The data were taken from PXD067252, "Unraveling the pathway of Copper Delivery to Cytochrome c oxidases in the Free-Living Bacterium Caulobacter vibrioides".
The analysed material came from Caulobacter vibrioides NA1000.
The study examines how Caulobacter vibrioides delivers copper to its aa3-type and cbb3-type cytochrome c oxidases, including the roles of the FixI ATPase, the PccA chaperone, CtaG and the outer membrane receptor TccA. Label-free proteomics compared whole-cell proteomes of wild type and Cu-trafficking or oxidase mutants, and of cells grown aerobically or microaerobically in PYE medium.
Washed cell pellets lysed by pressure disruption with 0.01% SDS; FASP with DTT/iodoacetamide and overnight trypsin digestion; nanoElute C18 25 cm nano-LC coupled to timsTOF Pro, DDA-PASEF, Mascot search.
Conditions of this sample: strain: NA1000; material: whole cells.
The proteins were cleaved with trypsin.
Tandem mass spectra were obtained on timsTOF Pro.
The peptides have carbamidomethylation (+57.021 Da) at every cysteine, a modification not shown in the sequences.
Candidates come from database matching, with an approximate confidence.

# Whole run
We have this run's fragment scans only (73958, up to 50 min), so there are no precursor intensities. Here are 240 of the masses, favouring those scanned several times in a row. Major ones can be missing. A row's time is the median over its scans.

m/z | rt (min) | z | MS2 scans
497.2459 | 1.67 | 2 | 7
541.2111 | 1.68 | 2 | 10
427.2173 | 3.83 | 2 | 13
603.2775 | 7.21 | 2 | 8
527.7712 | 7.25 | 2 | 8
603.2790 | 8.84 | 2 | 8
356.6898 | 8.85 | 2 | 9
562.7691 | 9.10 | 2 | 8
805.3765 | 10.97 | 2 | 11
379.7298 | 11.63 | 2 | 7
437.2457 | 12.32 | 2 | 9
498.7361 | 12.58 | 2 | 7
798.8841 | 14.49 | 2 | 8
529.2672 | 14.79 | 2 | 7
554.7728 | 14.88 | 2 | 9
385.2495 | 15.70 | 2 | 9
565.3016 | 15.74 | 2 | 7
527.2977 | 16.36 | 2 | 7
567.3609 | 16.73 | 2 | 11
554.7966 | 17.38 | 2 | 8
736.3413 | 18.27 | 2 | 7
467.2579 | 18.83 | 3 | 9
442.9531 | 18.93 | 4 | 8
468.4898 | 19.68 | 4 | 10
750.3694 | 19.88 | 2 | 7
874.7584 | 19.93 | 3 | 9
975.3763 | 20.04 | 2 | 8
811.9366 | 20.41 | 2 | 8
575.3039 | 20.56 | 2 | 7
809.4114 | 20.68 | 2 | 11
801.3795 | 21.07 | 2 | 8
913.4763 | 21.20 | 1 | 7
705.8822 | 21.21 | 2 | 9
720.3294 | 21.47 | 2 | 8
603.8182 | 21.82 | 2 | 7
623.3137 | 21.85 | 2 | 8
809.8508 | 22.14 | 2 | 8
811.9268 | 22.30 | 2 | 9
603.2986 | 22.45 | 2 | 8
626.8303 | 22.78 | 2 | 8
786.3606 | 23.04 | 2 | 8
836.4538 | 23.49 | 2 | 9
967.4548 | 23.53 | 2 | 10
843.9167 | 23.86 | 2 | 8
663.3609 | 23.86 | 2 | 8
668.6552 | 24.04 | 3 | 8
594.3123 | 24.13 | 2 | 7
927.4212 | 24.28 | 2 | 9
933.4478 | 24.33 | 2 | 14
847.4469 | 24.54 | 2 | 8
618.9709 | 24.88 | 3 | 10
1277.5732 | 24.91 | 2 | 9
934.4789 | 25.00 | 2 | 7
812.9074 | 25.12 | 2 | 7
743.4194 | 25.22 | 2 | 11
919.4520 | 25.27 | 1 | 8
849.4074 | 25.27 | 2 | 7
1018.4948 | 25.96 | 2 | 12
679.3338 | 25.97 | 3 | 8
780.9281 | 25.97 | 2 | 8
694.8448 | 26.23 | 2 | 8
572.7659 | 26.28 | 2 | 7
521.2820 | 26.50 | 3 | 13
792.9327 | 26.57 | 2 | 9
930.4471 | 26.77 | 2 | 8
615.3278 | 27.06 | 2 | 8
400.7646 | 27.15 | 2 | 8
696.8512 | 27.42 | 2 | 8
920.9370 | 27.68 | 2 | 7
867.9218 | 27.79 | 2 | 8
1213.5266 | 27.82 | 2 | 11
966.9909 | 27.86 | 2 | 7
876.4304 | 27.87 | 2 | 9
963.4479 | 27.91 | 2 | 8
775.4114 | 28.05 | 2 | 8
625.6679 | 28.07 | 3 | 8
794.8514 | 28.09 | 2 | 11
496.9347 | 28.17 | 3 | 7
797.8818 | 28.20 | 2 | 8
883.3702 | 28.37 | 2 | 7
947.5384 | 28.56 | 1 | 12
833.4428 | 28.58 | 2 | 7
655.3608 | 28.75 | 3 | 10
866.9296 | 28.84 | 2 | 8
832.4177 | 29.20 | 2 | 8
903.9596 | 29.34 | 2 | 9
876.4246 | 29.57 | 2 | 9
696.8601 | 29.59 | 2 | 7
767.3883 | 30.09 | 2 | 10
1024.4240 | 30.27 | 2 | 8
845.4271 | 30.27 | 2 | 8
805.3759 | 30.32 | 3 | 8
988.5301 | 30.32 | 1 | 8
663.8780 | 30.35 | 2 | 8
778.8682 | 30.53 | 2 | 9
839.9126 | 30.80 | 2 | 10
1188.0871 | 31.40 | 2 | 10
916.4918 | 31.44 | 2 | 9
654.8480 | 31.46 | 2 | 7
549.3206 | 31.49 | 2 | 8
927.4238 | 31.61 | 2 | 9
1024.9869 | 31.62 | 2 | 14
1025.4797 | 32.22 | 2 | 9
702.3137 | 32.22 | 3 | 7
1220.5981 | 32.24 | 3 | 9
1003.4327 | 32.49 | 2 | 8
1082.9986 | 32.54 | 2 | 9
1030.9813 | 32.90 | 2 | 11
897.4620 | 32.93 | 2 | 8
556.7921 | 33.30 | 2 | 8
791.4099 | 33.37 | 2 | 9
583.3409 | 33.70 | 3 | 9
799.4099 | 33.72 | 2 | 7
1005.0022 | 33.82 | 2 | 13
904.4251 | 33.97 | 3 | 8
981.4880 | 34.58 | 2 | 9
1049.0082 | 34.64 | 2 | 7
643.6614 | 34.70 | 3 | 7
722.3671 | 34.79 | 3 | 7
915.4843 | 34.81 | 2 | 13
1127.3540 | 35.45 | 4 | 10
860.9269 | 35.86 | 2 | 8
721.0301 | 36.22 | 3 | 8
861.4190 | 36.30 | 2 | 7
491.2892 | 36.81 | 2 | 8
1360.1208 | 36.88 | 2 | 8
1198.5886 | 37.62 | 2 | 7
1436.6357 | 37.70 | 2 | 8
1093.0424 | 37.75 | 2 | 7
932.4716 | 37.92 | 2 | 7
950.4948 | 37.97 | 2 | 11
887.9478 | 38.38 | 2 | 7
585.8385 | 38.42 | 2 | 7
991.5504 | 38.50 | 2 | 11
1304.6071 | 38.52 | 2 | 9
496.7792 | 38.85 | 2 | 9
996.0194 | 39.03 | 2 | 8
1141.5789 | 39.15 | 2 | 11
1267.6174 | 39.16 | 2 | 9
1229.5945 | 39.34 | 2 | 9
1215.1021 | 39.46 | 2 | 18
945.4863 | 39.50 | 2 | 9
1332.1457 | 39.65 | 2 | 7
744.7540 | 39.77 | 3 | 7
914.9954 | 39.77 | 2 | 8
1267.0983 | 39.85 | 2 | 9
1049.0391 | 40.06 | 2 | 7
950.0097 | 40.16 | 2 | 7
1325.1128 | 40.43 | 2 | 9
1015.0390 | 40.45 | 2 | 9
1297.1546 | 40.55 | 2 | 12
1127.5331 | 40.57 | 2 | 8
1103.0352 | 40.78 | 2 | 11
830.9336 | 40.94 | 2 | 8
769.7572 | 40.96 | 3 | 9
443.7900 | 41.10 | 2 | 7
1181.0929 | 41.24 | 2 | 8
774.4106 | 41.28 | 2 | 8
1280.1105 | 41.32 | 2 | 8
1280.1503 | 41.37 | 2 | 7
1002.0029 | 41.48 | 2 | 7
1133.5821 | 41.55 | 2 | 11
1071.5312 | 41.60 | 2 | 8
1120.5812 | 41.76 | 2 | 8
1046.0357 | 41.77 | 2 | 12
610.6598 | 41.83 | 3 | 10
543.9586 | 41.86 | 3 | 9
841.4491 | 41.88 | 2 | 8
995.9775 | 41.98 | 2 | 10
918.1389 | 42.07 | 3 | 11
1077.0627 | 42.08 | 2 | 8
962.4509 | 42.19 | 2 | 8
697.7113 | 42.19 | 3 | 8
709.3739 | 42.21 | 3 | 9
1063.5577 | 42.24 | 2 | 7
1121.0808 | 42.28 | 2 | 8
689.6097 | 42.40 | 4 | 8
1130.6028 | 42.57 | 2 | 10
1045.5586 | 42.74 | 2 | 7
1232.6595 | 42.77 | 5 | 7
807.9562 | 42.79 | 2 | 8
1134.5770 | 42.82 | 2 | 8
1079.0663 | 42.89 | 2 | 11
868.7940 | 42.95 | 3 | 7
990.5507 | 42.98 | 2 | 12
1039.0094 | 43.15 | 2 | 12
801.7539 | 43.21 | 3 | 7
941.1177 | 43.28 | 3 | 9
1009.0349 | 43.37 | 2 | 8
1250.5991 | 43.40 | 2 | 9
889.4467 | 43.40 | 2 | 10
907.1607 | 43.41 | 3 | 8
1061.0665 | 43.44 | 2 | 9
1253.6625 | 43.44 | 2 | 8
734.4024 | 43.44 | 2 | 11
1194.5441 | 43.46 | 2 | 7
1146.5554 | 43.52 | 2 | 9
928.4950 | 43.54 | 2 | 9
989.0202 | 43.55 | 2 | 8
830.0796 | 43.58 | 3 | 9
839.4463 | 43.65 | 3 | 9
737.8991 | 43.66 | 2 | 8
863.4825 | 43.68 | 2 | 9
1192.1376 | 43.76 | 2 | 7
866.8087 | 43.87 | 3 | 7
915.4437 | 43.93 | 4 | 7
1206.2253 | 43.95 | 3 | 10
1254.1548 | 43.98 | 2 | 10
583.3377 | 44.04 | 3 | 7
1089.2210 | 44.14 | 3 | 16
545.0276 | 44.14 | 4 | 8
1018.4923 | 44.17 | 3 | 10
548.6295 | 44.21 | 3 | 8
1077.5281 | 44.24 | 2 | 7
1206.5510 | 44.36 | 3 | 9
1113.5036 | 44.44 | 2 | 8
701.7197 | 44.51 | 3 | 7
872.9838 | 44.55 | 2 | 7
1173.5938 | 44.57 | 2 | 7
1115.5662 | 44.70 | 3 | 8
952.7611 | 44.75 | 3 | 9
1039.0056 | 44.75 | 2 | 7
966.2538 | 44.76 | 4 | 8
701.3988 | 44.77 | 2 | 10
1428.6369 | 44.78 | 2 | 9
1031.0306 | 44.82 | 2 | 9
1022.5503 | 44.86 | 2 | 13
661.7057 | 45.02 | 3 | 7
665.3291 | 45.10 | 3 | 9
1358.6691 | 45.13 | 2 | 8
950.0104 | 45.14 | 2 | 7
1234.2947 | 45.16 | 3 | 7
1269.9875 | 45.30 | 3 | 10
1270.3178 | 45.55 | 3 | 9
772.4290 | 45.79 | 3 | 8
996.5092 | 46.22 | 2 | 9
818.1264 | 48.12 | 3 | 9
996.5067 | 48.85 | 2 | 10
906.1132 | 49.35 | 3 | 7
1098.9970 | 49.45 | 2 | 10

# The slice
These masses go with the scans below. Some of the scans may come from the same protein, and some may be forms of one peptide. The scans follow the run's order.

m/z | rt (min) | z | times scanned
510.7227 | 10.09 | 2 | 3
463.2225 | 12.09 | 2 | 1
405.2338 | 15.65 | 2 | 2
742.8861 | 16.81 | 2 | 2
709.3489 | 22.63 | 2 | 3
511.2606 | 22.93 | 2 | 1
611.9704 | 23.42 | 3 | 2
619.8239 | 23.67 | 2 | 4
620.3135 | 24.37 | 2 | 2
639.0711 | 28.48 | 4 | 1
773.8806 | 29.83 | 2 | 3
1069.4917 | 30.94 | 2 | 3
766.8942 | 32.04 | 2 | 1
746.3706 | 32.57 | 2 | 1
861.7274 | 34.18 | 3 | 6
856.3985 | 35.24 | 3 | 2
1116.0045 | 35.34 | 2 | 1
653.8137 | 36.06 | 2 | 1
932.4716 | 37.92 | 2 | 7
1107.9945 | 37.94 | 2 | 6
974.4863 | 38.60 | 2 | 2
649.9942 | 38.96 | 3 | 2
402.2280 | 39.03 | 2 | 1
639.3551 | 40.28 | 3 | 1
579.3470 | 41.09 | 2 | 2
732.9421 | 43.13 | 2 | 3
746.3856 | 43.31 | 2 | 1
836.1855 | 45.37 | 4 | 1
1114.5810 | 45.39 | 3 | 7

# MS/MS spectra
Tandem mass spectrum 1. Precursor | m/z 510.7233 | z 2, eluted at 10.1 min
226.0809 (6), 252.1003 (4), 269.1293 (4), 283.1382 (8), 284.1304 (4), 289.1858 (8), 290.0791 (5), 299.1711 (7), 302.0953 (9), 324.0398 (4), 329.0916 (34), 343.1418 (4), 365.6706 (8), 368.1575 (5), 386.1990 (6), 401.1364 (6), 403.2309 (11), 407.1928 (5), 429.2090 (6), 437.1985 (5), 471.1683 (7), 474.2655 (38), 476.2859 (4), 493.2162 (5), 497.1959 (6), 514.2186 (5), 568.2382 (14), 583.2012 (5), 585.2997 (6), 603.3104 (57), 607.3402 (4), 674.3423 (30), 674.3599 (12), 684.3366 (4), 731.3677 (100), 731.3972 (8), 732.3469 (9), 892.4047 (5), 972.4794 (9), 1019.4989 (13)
Assignment: ECGAEANAAK
Probability: 99%
Alternatives: -
From: Acyl-CoA dehydrogenase (CCNA_02413, A0A0H3CC12)
Interpreted peaks: 289.1858 (y3), 403.2309 (y4), 474.2655 (y5), 603.3104 (y6), 674.3423 (y7), 731.3677 (y8), 290.0791 (b2), 386.1990 (y4-NH3), 585.2997 (y6-H2O), 437.1985 (y9-H2O++), 329.0916 (b3-H2O)

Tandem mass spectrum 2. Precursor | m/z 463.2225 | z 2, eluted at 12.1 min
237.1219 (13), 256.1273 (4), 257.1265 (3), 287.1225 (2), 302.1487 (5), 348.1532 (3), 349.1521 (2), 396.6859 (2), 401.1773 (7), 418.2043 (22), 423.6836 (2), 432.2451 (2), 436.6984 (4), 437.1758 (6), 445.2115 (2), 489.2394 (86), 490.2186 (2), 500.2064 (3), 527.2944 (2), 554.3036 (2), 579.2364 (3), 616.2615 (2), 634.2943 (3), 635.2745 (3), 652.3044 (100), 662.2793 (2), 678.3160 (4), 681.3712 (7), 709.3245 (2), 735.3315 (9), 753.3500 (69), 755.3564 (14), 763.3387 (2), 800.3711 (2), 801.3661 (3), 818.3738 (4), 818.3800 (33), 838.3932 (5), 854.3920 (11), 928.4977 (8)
Assignment: ATTYANER
Probability: 99%
Alternatives: -
From: Acyl-CoA dehydrogenase (CCNA_02413, A0A0H3CC12)
Interpreted peaks: 418.2043 (y3), 489.2394 (y4), 652.3044 (y5), 753.3500 (y6), 854.3920 (y7), 401.1773 (y3-NH3), 634.2943 (y5-H2O), 635.2745 (y5-NH3), 735.3315 (y6-H2O), 256.1273 (b3-H2O), 349.1521 (internal YAN)

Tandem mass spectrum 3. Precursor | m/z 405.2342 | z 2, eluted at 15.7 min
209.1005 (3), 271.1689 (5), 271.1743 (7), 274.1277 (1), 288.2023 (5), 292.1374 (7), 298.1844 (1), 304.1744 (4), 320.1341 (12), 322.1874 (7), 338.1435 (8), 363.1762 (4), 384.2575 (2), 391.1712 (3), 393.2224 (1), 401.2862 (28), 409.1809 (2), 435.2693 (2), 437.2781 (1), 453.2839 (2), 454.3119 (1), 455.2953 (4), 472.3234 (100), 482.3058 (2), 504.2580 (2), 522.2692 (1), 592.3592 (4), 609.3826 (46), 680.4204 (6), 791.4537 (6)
Assignment: EAHAILR
Probability: 95%
Alternatives: -
From: Phosphate acyltransferase (plsX, Q9A8I5)
Interpreted peaks: 288.2023 (y2), 401.2862 (y3), 472.3234 (y4), 609.3826 (y5), 680.4204 (y6), 338.1435 (b3), 409.1809 (b4), 522.2692 (b5), 271.1743 (y2-NH3), 384.2575 (y3-NH3), 454.3119 (y4-H2O), 455.2953 (y4-NH3), 592.3592 (y5-NH3), 320.1341 (b3-H2O), 391.1712 (b4-H2O), 504.2580 (b5-H2O), 322.1874 (internal HAI), 393.2224 (internal AHAI), 435.2693 (internal HAIL)

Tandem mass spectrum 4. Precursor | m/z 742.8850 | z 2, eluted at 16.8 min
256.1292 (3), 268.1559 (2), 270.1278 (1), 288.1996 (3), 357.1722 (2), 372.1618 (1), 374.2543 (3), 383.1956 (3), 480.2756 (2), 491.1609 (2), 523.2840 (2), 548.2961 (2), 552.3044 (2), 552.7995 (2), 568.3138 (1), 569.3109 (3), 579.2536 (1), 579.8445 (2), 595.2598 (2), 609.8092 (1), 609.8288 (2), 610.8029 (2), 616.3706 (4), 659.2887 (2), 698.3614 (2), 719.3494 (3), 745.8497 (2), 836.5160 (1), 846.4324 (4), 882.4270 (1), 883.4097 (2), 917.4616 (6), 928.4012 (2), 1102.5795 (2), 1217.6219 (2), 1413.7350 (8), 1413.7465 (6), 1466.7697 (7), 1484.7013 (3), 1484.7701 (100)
Assignment: APVDGKADDELAKR
Probability: 99%
Alternatives: -
From: Trigger factor (tig, B8GX17)
Interpreted peaks: 374.2543 (y3), 616.3706 (y5), 846.4324 (y7), 917.4616 (y8), 523.2840 (y9++), 1102.5795 (y10), 1217.6219 (y11), 1413.7350 (y13), 383.1956 (b4), 568.3138 (b6), 698.3614 (y13-H2O++), 1484.7701 (precursor)

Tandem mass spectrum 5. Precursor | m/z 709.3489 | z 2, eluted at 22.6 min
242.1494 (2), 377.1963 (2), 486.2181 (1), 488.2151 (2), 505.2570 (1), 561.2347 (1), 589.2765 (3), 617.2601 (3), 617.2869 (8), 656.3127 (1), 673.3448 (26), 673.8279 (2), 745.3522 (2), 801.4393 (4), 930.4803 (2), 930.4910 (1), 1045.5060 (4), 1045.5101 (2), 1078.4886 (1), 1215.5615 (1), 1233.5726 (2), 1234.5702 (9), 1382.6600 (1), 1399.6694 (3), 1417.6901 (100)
Assignment: AIGMDEKPAQAMR
Probability: 99%
Alternatives: -
From: Phosphate acyltransferase (plsX, Q9A8I5)
Interpreted peaks: 377.1963 (y3), 505.2570 (y4), 673.3448 (y6), 801.4393 (y7), 930.4803 (y8), 1045.5101 (y9), 1233.5726 (y11), 617.2869 (y11++), 673.8279 (y12++), 242.1494 (b3), 488.2151 (b5), 617.2601 (b6), 745.3522 (b7), 656.3127 (y6-NH3), 1215.5615 (y11-H2O), 1417.6901 (precursor)

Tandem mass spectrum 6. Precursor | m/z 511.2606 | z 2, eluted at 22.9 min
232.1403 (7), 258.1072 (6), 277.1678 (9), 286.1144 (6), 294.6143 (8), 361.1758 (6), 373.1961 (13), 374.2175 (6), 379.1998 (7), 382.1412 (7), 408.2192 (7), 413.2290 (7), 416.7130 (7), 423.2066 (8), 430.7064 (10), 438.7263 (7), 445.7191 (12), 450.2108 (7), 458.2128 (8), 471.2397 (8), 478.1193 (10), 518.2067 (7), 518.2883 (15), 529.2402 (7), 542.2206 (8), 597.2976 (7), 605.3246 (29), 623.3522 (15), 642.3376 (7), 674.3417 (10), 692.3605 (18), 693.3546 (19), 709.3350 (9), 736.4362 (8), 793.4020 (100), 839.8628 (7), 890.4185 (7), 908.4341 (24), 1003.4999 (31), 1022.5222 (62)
Assignment: LDTSSLETR
Probability: 99%
Alternatives: -
From: Acyl-CoA dehydrogenase (CCNA_02413, A0A0H3CC12)
Interpreted peaks: 518.2883 (y4), 605.3246 (y5), 692.3605 (y6), 793.4020 (y7), 908.4341 (y8), 674.3417 (y6-H2O), 890.4185 (y8-H2O), 445.7191 (y8-H2O++)

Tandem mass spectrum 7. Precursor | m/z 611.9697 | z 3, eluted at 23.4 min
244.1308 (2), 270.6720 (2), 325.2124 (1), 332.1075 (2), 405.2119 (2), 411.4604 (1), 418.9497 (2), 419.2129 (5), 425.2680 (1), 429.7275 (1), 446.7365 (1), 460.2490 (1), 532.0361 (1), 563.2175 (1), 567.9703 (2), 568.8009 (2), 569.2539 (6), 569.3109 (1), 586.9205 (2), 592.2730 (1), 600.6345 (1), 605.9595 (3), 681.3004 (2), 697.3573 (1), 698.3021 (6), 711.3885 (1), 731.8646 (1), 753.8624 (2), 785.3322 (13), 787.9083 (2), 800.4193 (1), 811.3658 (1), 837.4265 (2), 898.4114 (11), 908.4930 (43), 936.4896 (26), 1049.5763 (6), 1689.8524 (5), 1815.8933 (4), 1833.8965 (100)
Assignment: no confident match

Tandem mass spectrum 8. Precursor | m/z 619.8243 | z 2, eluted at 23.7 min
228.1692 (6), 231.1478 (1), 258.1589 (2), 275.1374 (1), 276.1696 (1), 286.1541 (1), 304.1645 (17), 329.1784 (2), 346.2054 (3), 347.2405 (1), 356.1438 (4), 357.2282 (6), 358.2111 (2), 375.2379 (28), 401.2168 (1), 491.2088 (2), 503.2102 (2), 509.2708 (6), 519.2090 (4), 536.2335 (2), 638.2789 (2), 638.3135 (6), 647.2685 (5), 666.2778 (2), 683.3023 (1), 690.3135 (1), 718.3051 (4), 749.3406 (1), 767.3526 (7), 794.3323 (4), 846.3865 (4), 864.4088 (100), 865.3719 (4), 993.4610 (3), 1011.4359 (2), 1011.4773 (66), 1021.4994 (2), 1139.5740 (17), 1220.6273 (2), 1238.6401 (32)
Assignment: VKFPEEYQAK
Probability: 99%
Alternatives: -
From: Trigger factor (tig, B8GX17)
Interpreted peaks: 346.2054 (y3), 509.2708 (y4), 638.3135 (y5), 767.3526 (y6), 864.4088 (y7), 1011.4773 (y8), 1139.5740 (y9), 228.1692 (b2), 375.2379 (b3), 1021.4994 (b8), 329.1784 (y3-NH3), 749.3406 (y6-H2O), 993.4610 (y8-H2O), 357.2282 (b3-H2O), 358.2111 (b3-NH3), 347.2405 (a3), 1238.6401 (precursor), 276.1696 (internal KF), 356.1438 (internal PEE), 503.2102 (internal FPEE), 519.2090 (internal PEEY), 647.2685 (internal PEEYQ), 718.3051 (internal PEEYQA)

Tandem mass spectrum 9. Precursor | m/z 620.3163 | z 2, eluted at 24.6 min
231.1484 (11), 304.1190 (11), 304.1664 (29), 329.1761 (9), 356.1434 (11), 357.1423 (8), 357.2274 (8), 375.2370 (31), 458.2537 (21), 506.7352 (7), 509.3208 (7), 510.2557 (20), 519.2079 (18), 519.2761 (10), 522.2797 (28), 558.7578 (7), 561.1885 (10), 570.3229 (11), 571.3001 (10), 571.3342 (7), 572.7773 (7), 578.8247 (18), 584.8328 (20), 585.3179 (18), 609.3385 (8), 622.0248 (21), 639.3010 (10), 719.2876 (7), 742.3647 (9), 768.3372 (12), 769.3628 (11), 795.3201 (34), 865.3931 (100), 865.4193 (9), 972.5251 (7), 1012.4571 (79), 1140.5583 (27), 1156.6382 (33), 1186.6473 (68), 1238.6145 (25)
Against scan 8, this peptide measures about 0.98 Da heavier. Shared peaks include scan 8's b3. Moved by the same mass: that scan's y4 to 510.2557, y5 to 639.3010, y6 to 768.3372, y7 to 865.3931, y8 to 1012.4571.
Assignment: VKFPEEYQ(deam)AK
Probability: 95%
Alternatives: -
From: Trigger factor (tig, B8GX17)
Interpreted peaks: 510.2557 (y4), 639.3010 (y5), 768.3372 (y6), 865.3931 (y7), 1012.4571 (y8), 506.7352 (y8++), 1140.5583 (y9), 375.2370 (b3), 357.2274 (b3-H2O), 356.1434 (internal PEE), 519.2079 (internal PEEY), 719.2876 (internal PEEYQ(deam)A)

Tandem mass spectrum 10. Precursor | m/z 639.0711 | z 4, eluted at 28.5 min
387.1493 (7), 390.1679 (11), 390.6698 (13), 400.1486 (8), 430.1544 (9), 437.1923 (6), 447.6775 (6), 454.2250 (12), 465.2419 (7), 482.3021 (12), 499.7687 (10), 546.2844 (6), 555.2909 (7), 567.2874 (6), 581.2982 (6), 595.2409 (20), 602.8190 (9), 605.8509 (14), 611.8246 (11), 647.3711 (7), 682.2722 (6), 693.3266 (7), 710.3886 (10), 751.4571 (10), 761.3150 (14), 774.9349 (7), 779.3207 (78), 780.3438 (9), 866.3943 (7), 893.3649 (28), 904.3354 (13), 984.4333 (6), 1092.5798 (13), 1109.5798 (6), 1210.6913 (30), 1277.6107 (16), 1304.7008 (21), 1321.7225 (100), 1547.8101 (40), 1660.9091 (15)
Assignment: VLEDNKLRPAGQPELNPSSDMDK
Probability: 90%
Alternatives: -
From: Trigger factor (tig, B8GX17)
Interpreted peaks: 595.2409 (y5), 682.2722 (y6), 779.3207 (y7), 390.1679 (y7++), 893.3649 (y8), 1321.7225 (b12), 1547.8101 (b14), 1660.9091 (b15), 761.3150 (y7-H2O), 1304.7008 (b12-NH3), 387.1493 (internal PSSD)

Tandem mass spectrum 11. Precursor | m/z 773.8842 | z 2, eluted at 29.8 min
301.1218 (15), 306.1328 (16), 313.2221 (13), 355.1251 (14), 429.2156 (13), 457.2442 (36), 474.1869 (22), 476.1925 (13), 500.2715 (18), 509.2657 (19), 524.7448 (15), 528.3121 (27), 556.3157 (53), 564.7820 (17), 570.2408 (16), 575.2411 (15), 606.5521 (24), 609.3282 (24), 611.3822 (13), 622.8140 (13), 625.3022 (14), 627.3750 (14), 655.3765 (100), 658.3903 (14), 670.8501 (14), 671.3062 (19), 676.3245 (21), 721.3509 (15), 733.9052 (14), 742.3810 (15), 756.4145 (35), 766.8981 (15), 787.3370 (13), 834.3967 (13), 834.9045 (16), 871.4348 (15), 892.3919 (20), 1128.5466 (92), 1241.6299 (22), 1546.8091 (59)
Assignment: KNDVVVTDQELTDA
Probability: 99%
Alternatives: -
From: Trigger factor (tig, B8GX17)
Interpreted peaks: 306.1328 (y3), 676.3245 (y6), 892.3919 (y8), 457.2442 (b4), 556.3157 (b5), 655.3765 (b6), 756.4145 (b7), 871.4348 (b8), 1128.5466 (b10), 564.7820 (b10++), 1241.6299 (b11), 528.3121 (a5), 474.1869 (internal TDQE)

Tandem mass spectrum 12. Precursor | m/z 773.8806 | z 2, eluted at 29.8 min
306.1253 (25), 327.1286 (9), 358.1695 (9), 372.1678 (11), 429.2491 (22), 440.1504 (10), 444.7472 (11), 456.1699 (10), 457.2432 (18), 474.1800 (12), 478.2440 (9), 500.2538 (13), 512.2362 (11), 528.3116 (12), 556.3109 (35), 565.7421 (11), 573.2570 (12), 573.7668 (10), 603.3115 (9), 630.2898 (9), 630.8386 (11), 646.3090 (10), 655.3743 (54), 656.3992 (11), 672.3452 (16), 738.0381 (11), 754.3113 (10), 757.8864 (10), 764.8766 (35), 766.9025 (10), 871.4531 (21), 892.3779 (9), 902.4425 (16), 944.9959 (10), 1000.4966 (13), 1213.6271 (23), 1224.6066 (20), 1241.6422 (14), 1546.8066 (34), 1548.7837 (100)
Same precursor as scan 11 and at about the same time. Recurring here: that scan's b4, b5, b6, b8, b11, y3 and y8.
Assignment: KNDVVVTDQELTDA
Probability: 99%
Alternatives: -
From: Trigger factor (tig, B8GX17)
Interpreted peaks: 306.1253 (y3), 892.3779 (y8), 358.1695 (b3), 457.2432 (b4), 556.3109 (b5), 655.3743 (b6), 871.4531 (b8), 500.2538 (b9++), 1241.6422 (b11), 1224.6066 (b11-NH3), 528.3116 (a5), 764.8766 (precursor-H2O++), 474.1800 (internal TDQE)

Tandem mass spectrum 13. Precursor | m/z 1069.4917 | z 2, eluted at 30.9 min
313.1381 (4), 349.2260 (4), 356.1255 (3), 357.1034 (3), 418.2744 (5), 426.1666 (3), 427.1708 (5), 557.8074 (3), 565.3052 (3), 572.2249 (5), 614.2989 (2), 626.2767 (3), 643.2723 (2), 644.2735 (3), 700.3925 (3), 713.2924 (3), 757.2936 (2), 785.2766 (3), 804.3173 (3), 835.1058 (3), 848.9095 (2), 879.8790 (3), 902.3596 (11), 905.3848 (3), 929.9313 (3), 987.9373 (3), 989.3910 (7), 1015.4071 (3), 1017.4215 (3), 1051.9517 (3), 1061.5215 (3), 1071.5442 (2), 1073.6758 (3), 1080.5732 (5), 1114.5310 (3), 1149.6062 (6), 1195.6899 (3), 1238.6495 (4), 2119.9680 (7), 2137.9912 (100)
Assignment: ENEAQACVSAGNTGALM(ox)AISK
Probability: 90%
Alternatives: -
From: Phosphate acyltransferase (plsX, Q9A8I5)
Interpreted peaks: 565.3052 (y5), 1149.6062 (y12), 572.2249 (b5), 643.2723 (b6), 902.3596 (b8), 989.3910 (b9), 1061.5215 (y11-NH3), 426.1666 (b4-H2O), 785.2766 (b7-H2O), 2137.9912 (precursor)

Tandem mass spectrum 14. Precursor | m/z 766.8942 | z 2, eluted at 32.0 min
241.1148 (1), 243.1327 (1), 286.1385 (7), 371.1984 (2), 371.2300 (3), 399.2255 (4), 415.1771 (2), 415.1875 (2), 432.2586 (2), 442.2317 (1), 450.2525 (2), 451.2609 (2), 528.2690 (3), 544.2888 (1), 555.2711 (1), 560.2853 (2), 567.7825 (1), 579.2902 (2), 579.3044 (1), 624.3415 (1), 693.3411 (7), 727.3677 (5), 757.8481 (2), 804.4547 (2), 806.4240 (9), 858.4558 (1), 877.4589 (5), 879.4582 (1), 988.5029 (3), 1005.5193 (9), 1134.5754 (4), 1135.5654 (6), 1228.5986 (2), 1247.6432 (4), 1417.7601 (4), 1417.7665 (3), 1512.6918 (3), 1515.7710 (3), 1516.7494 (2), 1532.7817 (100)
Assignment: GEVIEQALNETTTK
Probability: 99%
Alternatives: -
From: Trigger factor (tig, B8GX17)
Interpreted peaks: 450.2525 (y4), 579.3044 (y5), 693.3411 (y6), 806.4240 (y7), 877.4589 (y8), 1005.5193 (y9), 1134.5754 (y10), 567.7825 (y10++), 1247.6432 (y11), 286.1385 (b3), 399.2255 (b4), 528.2690 (b5), 727.3677 (b7), 988.5029 (y9-NH3), 371.2300 (a4), 1532.7817 (precursor), 442.2317 (internal IEQA)

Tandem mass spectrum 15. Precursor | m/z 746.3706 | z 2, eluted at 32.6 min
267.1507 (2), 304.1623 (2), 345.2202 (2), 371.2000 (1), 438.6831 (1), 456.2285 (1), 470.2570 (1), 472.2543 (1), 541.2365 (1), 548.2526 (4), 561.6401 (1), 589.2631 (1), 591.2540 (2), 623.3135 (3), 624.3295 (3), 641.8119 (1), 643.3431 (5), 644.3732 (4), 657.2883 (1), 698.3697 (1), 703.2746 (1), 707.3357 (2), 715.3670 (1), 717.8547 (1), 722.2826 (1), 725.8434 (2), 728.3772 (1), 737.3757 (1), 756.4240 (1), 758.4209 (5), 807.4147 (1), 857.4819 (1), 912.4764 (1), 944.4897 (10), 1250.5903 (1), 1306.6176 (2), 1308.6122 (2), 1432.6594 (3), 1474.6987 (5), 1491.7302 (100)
Assignment: GKGSSMWNAVEAVR
Probability: 90%
Alternatives: -
From: Phosphate acyltransferase (plsX, Q9A8I5)
Interpreted peaks: 345.2202 (y3), 644.3732 (y6), 758.4209 (y7), 944.4897 (y8), 1306.6176 (y12), 717.8547 (y13++), 548.2526 (b6), 371.2000 (y7-NH3++), 737.3757 (precursor-H2O++), 1491.7302 (precursor)

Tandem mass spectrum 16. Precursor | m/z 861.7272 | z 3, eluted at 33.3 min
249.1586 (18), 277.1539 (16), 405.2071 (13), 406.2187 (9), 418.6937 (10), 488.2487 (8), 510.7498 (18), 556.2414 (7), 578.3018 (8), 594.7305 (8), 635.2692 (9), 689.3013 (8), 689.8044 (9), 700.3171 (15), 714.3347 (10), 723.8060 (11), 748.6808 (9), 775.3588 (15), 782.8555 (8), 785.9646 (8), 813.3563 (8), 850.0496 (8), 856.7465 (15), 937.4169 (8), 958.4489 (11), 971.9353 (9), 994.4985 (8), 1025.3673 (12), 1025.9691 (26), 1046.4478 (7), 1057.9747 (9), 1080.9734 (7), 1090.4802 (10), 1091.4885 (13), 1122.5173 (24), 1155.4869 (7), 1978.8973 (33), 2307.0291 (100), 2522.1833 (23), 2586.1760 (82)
Assignment: YLGAEAGFHACEASVLAHGGM(ox)GYAK
Probability: 90%
Alternatives: -
From: Acyl-CoA dehydrogenase (CCNA_02413, A0A0H3CC12)
Interpreted peaks: 418.6937 (y8++), 510.7498 (y10++), 1978.8973 (y19), 2307.0291 (y23), 277.1539 (b2), 405.2071 (b4), 689.3013 (b13++), 1080.9734 (y21-H2O++), 723.8060 (b14-H2O++), 249.1586 (a2), 689.8044 (b13++ isotope)

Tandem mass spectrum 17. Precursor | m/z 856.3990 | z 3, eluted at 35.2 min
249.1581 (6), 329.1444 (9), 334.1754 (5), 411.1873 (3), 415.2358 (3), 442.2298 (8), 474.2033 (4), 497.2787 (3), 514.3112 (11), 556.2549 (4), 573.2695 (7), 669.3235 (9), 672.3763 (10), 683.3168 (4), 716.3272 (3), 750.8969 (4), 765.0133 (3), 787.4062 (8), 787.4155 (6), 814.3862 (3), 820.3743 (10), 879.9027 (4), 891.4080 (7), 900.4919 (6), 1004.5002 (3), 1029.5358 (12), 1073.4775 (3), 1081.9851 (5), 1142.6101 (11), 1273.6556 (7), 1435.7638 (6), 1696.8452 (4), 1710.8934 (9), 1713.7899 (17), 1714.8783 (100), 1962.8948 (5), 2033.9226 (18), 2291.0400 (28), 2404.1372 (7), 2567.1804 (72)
Assignment: YLGAEAGFHACEASVLAHGGMGYAK
Probability: 90%
Alternatives: -
From: Acyl-CoA dehydrogenase (CCNA_02413, A0A0H3CC12)
Interpreted peaks: 683.3168 (y7), 820.3743 (y8), 891.4080 (y9), 1004.5002 (y10), 879.9027 (y17++), 1962.8948 (y19), 2033.9226 (y20), 1081.9851 (y21++), 2291.0400 (y23), 2404.1372 (y24), 334.1754 (b3), 1073.4775 (y21-NH3++), 249.1581 (a2), 2567.1804 (precursor), 329.1444 (internal GAEA)

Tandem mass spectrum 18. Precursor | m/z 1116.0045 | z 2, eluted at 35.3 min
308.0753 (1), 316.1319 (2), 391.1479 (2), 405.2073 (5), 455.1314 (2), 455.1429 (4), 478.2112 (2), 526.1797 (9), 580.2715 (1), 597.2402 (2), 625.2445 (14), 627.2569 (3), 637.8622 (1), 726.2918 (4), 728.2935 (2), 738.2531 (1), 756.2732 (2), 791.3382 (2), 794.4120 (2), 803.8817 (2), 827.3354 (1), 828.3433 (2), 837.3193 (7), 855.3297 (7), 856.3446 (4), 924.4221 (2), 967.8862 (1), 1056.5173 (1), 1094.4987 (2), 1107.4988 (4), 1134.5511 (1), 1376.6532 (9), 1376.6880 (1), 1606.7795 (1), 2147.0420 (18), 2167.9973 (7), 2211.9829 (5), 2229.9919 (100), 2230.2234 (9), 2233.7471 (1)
Assignment: M(ox)CFAVTEPNSGLDTSSLETR
Probability: 90%
Alternatives: -
From: Acyl-CoA dehydrogenase (CCNA_02413, A0A0H3CC12)
Interpreted peaks: 405.2073 (y3), 1376.6532 (y13), 1606.7795 (y15), 803.8817 (y15++), 308.0753 (b2), 455.1429 (b3), 526.1797 (b4), 625.2445 (b5), 726.2918 (b6), 855.3297 (b7), 791.3382 (b7-CH4SO), 837.3193 (b7-H2O), 827.3354 (a7), 1107.4988 (precursor-NH3++), 391.1479 (internal DTSS), 478.2112 (internal CFAV)

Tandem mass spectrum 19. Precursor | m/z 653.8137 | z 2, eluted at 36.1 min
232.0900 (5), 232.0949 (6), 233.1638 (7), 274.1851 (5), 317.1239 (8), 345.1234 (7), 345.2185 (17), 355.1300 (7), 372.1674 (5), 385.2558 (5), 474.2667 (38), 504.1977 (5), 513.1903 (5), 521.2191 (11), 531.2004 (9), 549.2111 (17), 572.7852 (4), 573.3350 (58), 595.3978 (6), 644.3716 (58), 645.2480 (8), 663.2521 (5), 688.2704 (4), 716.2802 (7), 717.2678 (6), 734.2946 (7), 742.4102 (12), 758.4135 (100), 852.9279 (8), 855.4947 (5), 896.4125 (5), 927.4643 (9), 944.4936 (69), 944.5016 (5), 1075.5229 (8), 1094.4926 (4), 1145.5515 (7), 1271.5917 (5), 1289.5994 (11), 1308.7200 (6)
Relative to scan 15, this peptide measures about 185.11 Da lighter. Shared peaks include scan 15's y3, y6, y7 and y8.
Assignment: GSSMWNAVEAVR
Probability: 99%
Alternatives: -
From: Phosphate acyltransferase (plsX, Q9A8I5)
Interpreted peaks: 274.1851 (y2), 345.2185 (y3), 474.2667 (y4), 573.3350 (y5), 644.3716 (y6), 758.4135 (y7), 944.4936 (y8), 1075.5229 (y9), 232.0949 (b3), 549.2111 (b5), 663.2521 (b6), 734.2946 (b7), 927.4643 (y8-NH3), 1145.5515 (y10-NH3), 572.7852 (y10-H2O++), 345.1234 (b4-H2O), 531.2004 (b5-H2O), 645.2480 (b6-H2O), 716.2802 (b7-H2O), 717.2678 (b7-NH3), 521.2191 (a5), 372.1674 (internal WNA)

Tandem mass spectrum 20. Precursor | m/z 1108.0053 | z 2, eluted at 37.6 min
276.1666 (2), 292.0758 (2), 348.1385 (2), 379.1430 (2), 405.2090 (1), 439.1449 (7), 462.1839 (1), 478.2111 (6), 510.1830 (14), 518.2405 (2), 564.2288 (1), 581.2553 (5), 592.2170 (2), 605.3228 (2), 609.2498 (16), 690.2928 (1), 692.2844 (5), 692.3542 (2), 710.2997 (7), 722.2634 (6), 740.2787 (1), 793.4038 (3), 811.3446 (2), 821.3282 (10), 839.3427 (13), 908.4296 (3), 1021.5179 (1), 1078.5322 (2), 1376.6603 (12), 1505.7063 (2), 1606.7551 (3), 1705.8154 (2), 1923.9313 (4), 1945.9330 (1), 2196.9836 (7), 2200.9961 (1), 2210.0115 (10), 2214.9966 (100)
Against scan 18, this peptide measures about 16.00 Da lighter. Shared peaks include that scan's y3, y13 and y15. Moved by the same mass: that scan's b2 to 292.0758, b3 to 439.1449, b4 to 510.1830, b5 to 609.2498, b6 to 710.2997.
Assignment: MCFAVTEPNSGLDTSSLETR
Probability: 99%
Alternatives: -
From: Acyl-CoA dehydrogenase (CCNA_02413, A0A0H3CC12)
Interpreted peaks: 276.1666 (y2), 405.2090 (y3), 605.3228 (y5), 692.3542 (y6), 793.4038 (y7), 908.4296 (y8), 1021.5179 (y9), 1078.5322 (y10), 1376.6603 (y13), 1505.7063 (y14), 1606.7551 (y15), 1705.8154 (y16), 1923.9313 (y18), 292.0758 (b2), 439.1449 (b3), 510.1830 (b4), 609.2498 (b5), 710.2997 (b6), 839.3427 (b7), 692.2844 (b6-H2O), 821.3282 (b7-H2O), 581.2553 (a5), 811.3446 (a7), 2214.9966 (precursor), 379.1430 (internal CFA), 478.2111 (internal CFAV)

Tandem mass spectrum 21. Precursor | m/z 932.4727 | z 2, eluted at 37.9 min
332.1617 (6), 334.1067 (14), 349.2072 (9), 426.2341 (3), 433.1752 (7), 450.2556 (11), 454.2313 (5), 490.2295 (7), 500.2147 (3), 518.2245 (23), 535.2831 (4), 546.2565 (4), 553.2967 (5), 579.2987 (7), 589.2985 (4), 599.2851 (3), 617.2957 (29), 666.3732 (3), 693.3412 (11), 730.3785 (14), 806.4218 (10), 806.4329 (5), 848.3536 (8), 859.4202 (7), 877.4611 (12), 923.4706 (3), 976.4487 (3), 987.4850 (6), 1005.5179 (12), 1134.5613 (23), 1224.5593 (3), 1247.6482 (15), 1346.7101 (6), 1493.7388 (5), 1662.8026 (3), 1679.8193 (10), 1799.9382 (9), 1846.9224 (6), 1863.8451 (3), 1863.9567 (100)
Compared with scan 14, this peptide measures about 331.16 Da heavier. Shared peaks include scan 14's y4, y5, y6, y7, y8, y9, y10 and y11. Shifted by that mass: scan 14's b3 to 617.2957 (b6 here), b4 to 730.3785 (b7 here), b5 to 859.4202 (b8 here).
Assignment: ALM(ox)GEVIEQALNETTTK
Probability: 99%
Alternatives: -
From: Trigger factor (tig, B8GX17)
Interpreted peaks: 349.2072 (y3), 450.2556 (y4), 579.2987 (y5), 693.3412 (y6), 806.4218 (y7), 877.4611 (y8), 1005.5179 (y9), 1134.5613 (y10), 1247.6482 (y11), 1346.7101 (y12), 1679.8193 (y15), 332.1617 (b3), 518.2245 (b5), 617.2957 (b6), 730.3785 (b7), 859.4202 (b8), 987.4850 (b9), 1662.8026 (y15-NH3), 454.2313 (b5-CH4SO), 500.2147 (b5-H2O), 553.2967 (b6-CH4SO), 599.2851 (b6-H2O), 490.2295 (a5), 589.2985 (a6), 923.4706 (precursor-H2O++), 334.1067 (internal M(ox)GE), 433.1752 (internal M(ox)GEV)

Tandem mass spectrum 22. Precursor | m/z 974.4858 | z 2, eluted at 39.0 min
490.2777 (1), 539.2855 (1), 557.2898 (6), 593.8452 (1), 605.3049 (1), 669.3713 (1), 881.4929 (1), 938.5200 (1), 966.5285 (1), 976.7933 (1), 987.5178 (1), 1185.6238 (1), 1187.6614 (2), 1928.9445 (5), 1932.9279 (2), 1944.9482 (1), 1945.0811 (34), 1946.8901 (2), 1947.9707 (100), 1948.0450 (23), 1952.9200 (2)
Assignment: KN(deam)DVVVTDQELTDAIMR
Probability: 45%
Alternatives: -
From: Trigger factor (tig, B8GX17), if the peptide is right
Interpreted peaks: 490.2777 (y4), 605.3049 (y5), 557.2898 (b5), 539.2855 (b5-H2O), 1947.9707 (precursor)

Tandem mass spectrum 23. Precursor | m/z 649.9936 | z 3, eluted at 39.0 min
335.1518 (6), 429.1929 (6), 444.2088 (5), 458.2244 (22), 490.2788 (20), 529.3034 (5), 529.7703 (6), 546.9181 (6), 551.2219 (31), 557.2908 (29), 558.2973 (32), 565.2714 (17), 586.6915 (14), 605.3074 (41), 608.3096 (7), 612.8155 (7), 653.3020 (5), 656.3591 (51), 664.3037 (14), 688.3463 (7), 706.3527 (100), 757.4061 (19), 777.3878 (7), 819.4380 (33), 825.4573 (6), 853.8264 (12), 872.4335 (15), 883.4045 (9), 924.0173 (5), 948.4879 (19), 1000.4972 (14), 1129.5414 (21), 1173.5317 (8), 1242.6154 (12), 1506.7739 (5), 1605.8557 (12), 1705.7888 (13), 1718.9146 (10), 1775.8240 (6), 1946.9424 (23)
Assignment: KN(deam)DVVVTDQELTDAIMR
Probability: 95%
Alternatives: -
From: Trigger factor (tig, B8GX17)
Interpreted peaks: 490.2788 (y4), 605.3074 (y5), 706.3527 (y6), 819.4380 (y7), 948.4879 (y8), 458.2244 (b4), 557.2908 (b5), 656.3591 (b6), 757.4061 (b7), 872.4335 (b8), 1000.4972 (b9), 1129.5414 (b10), 565.2714 (b10++), 1242.6154 (b11), 688.3463 (y6-H2O), 529.7703 (y9-H2O++), 444.2088 (internal VTDQ)

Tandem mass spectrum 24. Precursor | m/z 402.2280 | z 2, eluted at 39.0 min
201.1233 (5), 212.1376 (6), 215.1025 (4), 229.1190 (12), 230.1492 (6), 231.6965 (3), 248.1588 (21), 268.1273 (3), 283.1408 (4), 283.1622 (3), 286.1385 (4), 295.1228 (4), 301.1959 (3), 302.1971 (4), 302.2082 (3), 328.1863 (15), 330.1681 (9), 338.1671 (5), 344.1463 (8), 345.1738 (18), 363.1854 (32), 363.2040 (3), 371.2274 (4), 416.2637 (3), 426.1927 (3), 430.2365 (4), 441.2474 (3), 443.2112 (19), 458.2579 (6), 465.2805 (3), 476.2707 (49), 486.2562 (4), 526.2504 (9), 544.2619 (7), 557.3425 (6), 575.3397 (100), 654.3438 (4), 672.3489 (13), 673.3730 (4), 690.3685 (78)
Assignment: LDVLDTK
Probability: 99%
Alternatives: -
From: Trigger factor (tig, B8GX17)
Interpreted peaks: 248.1588 (y2), 363.1854 (y3), 476.2707 (y4), 575.3397 (y5), 690.3685 (y6), 229.1190 (b2), 328.1863 (b3), 230.1492 (y2-H2O), 345.1738 (y3-H2O), 458.2579 (y4-H2O), 672.3489 (y6-H2O), 201.1233 (a2), 215.1025 (internal DV), 330.1681 (internal LDT), 443.2112 (internal DVLD)

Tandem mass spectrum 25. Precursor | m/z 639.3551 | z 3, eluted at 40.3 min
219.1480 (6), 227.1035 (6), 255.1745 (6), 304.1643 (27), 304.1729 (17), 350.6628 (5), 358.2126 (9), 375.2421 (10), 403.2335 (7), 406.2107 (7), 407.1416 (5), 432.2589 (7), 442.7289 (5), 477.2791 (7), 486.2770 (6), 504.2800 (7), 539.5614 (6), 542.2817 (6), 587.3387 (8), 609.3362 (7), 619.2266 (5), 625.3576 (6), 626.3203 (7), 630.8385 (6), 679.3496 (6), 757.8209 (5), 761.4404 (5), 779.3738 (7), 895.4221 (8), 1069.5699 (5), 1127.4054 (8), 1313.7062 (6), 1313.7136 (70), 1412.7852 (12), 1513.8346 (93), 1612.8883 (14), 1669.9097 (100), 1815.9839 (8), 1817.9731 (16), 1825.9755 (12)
Assignment: VFGVTVPASELATRLEAR
Probability: 90%
Alternatives: -
From: Trigger factor (tig, B8GX17)
Interpreted peaks: 1313.7136 (y12), 1412.7852 (y13), 1513.8346 (y14), 1612.8883 (y15), 1669.9097 (y16), 304.1643 (b3), 403.2335 (b4), 504.2800 (b5), 486.2770 (b5-H2O), 219.1480 (a2)

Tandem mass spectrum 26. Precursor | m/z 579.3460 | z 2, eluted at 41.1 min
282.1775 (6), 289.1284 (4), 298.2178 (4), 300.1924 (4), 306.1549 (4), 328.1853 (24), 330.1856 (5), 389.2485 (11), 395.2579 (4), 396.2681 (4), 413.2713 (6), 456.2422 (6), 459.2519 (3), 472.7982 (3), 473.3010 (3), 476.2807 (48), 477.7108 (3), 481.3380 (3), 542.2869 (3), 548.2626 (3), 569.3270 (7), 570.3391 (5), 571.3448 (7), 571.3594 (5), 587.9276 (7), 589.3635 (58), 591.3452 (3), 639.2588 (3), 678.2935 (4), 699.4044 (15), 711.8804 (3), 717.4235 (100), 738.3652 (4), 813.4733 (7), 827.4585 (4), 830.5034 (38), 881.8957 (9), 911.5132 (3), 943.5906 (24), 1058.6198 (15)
Assignment: VDLLQLSITR
Probability: 99%
Alternatives: -
From: Segregation and condensation protein A (scpA, A0A0H3C8X5)
Interpreted peaks: 389.2485 (y3), 476.2807 (y4), 589.3635 (y5), 717.4235 (y6), 830.5034 (y7), 943.5906 (y8), 1058.6198 (y9), 328.1853 (b3), 569.3270 (b5), 459.2519 (y4-NH3), 571.3594 (y5-H2O), 813.4733 (y7-NH3), 300.1924 (a3), 570.3391 (precursor-H2O++)

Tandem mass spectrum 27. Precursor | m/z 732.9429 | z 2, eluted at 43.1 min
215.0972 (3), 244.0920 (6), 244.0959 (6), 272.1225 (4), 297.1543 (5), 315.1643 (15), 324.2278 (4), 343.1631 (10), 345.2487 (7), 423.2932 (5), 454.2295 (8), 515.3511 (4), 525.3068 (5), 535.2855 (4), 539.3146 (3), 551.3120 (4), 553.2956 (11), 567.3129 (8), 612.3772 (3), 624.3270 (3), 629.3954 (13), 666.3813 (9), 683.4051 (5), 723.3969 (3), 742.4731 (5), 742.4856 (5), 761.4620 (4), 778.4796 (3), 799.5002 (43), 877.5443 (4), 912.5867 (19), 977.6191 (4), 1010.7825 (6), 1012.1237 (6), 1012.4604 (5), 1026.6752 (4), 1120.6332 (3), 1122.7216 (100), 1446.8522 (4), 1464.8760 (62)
Assignment: VN(deam)GAPLLGLNGIVVK
Probability: 98%
Alternatives: -
From: Phosphate acyltransferase (plsX, Q9A8I5)
Interpreted peaks: 345.2487 (y3), 515.3511 (y5), 629.3954 (y6), 742.4856 (y7), 799.5002 (y8), 912.5867 (y9), 1122.7216 (y11), 683.4051 (y14++), 272.1225 (b3), 343.1631 (b4), 553.2956 (b6), 666.3813 (b7), 723.3969 (b8), 1120.6332 (b12), 612.3772 (y6-NH3), 535.2855 (b6-H2O), 315.1643 (a4), 1464.8760 (precursor), 244.0920 (internal N(deam)GA), 324.2278 (internal PLL)

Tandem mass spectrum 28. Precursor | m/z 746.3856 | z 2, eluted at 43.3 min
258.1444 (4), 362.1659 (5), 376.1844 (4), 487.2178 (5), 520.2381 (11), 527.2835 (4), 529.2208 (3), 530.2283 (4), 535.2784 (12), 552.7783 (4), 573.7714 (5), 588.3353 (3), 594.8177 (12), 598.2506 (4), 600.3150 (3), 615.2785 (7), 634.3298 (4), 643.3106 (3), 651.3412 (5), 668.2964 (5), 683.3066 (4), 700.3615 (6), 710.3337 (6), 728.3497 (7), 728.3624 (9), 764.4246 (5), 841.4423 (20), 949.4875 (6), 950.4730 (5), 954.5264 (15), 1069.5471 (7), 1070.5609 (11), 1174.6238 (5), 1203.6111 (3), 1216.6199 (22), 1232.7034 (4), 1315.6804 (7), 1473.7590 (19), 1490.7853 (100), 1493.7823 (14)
Assignment: AKDGDQLLIDFVGT
Probability: 99%
Alternatives: -
From: Trigger factor (tig, B8GX17)
Interpreted peaks: 651.3412 (y6), 764.4246 (y7), 487.2178 (b5), 615.2785 (b6), 728.3624 (b7), 841.4423 (b8), 954.5264 (b9), 1069.5471 (b10), 535.2784 (b10++), 1216.6199 (b11), 1315.6804 (b12), 258.1444 (y3-H2O), 520.2381 (y5-H2O), 598.2506 (b6-NH3), 710.3337 (b7-H2O), 700.3615 (a7), 376.1844 (internal IDF)

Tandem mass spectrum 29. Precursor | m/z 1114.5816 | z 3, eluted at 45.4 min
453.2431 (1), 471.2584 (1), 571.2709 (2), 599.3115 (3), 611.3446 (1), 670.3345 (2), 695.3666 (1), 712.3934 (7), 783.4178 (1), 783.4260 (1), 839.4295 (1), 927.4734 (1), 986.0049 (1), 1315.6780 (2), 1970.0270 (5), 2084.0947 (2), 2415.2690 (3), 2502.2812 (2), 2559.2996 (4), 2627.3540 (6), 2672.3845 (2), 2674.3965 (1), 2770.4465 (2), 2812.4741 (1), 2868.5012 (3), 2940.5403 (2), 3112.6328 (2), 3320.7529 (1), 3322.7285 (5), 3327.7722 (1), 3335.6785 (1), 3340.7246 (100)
Assignment: AEGAELVLGSGQFIPGFEDQLVGAKPGDDVVVK
Probability: 60%
Alternatives: -
From: Trigger factor (tig, B8GX17), if the peptide is right
Interpreted peaks: 1970.0270 (y19), 2415.2690 (y23), 2502.2812 (y24), 2559.2996 (y25), 2672.3845 (y26), 571.2709 (b6), 670.3345 (b7), 783.4260 (b8), 927.4734 (b10)
Apparently also in the isolation window: NLTAAGALPIAITDNLNFGSPEKPETMGQIVR, 3+, precursor 1113.58. Ions: 471.2584 (b5), 599.3115 (b7), 712.3934 (b8), 2627.3540 (y24), 2868.5012 (y27)

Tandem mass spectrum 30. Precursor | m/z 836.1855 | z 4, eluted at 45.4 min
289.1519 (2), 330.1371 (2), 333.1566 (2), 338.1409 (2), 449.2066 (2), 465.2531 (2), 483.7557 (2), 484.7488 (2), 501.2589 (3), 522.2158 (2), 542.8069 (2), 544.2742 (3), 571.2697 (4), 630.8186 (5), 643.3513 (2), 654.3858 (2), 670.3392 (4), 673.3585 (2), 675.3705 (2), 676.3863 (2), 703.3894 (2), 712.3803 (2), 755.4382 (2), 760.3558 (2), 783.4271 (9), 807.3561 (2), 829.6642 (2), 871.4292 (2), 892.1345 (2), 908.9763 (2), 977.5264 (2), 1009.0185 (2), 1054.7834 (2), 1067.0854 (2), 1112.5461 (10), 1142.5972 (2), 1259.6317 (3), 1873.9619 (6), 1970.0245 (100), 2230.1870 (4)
Assignment: AEGAELVLGSGQFIPGFEDQLVGAKPGDDVVVK
Probability: 60%
Alternatives: -
From: Trigger factor (tig, B8GX17), if the peptide is right
Interpreted peaks: 542.8069 (y11++), 1970.0245 (y19), 2230.1870 (y21), 571.2697 (b6), 670.3392 (b7), 783.4271 (b8), 1112.5461 (b12), 1259.6317 (b13), 333.1566 (internal GQF)

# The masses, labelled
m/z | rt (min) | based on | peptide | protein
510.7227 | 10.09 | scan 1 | ECGAEANAAK | Acyl-CoA dehydrogenase (A0A0H3CC12)
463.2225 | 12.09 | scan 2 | ATTYANER | Acyl-CoA dehydrogenase (A0A0H3CC12)
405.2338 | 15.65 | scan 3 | EAHAILR | plsX
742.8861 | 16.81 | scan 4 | APVDGKADDELAKR | tig
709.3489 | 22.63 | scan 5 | AIGMDEKPAQAMR | plsX
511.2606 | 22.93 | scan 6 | LDTSSLETR | Acyl-CoA dehydrogenase (A0A0H3CC12)
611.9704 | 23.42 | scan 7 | unassigned | -
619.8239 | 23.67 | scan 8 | VKFPEEYQAK | tig
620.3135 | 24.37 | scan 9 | VKFPEEYQ(deam)AK | tig
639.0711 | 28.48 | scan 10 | VLEDNKLRPAGQPELNPSSDMDK | tig
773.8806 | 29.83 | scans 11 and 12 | KNDVVVTDQELTDA | tig
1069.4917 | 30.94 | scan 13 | ENEAQACVSAGNTGALM(ox)AISK | plsX
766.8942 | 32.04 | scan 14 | GEVIEQALNETTTK | tig
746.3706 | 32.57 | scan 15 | GKGSSMWNAVEAVR | plsX
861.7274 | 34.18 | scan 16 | YLGAEAGFHACEASVLAHGGM(ox)GYAK | Acyl-CoA dehydrogenase (A0A0H3CC12)
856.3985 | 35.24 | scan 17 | YLGAEAGFHACEASVLAHGGMGYAK | Acyl-CoA dehydrogenase (A0A0H3CC12)
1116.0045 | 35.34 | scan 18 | M(ox)CFAVTEPNSGLDTSSLETR | Acyl-CoA dehydrogenase (A0A0H3CC12)
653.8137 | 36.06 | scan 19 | GSSMWNAVEAVR | plsX
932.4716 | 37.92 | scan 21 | ALM(ox)GEVIEQALNETTTK | tig
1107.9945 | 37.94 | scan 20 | MCFAVTEPNSGLDTSSLETR | Acyl-CoA dehydrogenase (A0A0H3CC12)
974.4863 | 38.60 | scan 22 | KN(deam)DVVVTDQELTDAIMR (only a guess) | tig, if the peptide is right
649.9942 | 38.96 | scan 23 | KN(deam)DVVVTDQELTDAIMR | tig
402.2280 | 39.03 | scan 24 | LDVLDTK | tig
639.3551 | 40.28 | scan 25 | VFGVTVPASELATRLEAR | tig
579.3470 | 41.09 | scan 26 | VDLLQLSITR | scpA
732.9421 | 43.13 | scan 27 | VN(deam)GAPLLGLNGIVVK | plsX
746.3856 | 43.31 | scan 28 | AKDGDQLLIDFVGT | tig
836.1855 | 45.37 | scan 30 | AEGAELVLGSGQFIPGFEDQLVGAKPGDDVVVK (uncertain) | tig, if the peptide is right
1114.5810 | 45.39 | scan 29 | AEGAELVLGSGQFIPGFEDQLVGAKPGDDVVVK (uncertain) | tig, if the peptide is right

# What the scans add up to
- Scans 1, 2, 6, 16, 17, 18 and 20: 5 peptides of Acyl-CoA dehydrogenase (CCNA_02413, A0A0H3CC12). These scans cover residues 123-142, 264-271 and 314-348 of its 387 residues.
- Scans 3, 5, 13, 15, 19 and 27: 6 peptides of Phosphate acyltransferase (plsX, Q9A8I5). These scans cover residues 68-80, 82-116, 197-203 and 286-300 of its 360 residues.
- Scans 4, 8, 9, 10, 11, 12, 14, 21, 23, 24, 25 and 28: 10 peptides of Trigger factor (tig, B8GX17). These scans cover residues 14-31, 61-100, 166-179, 223-232, 250-263, 297-303 and 369-385 of its 452 residues. Scans 22, 29 and 30 may belong here too.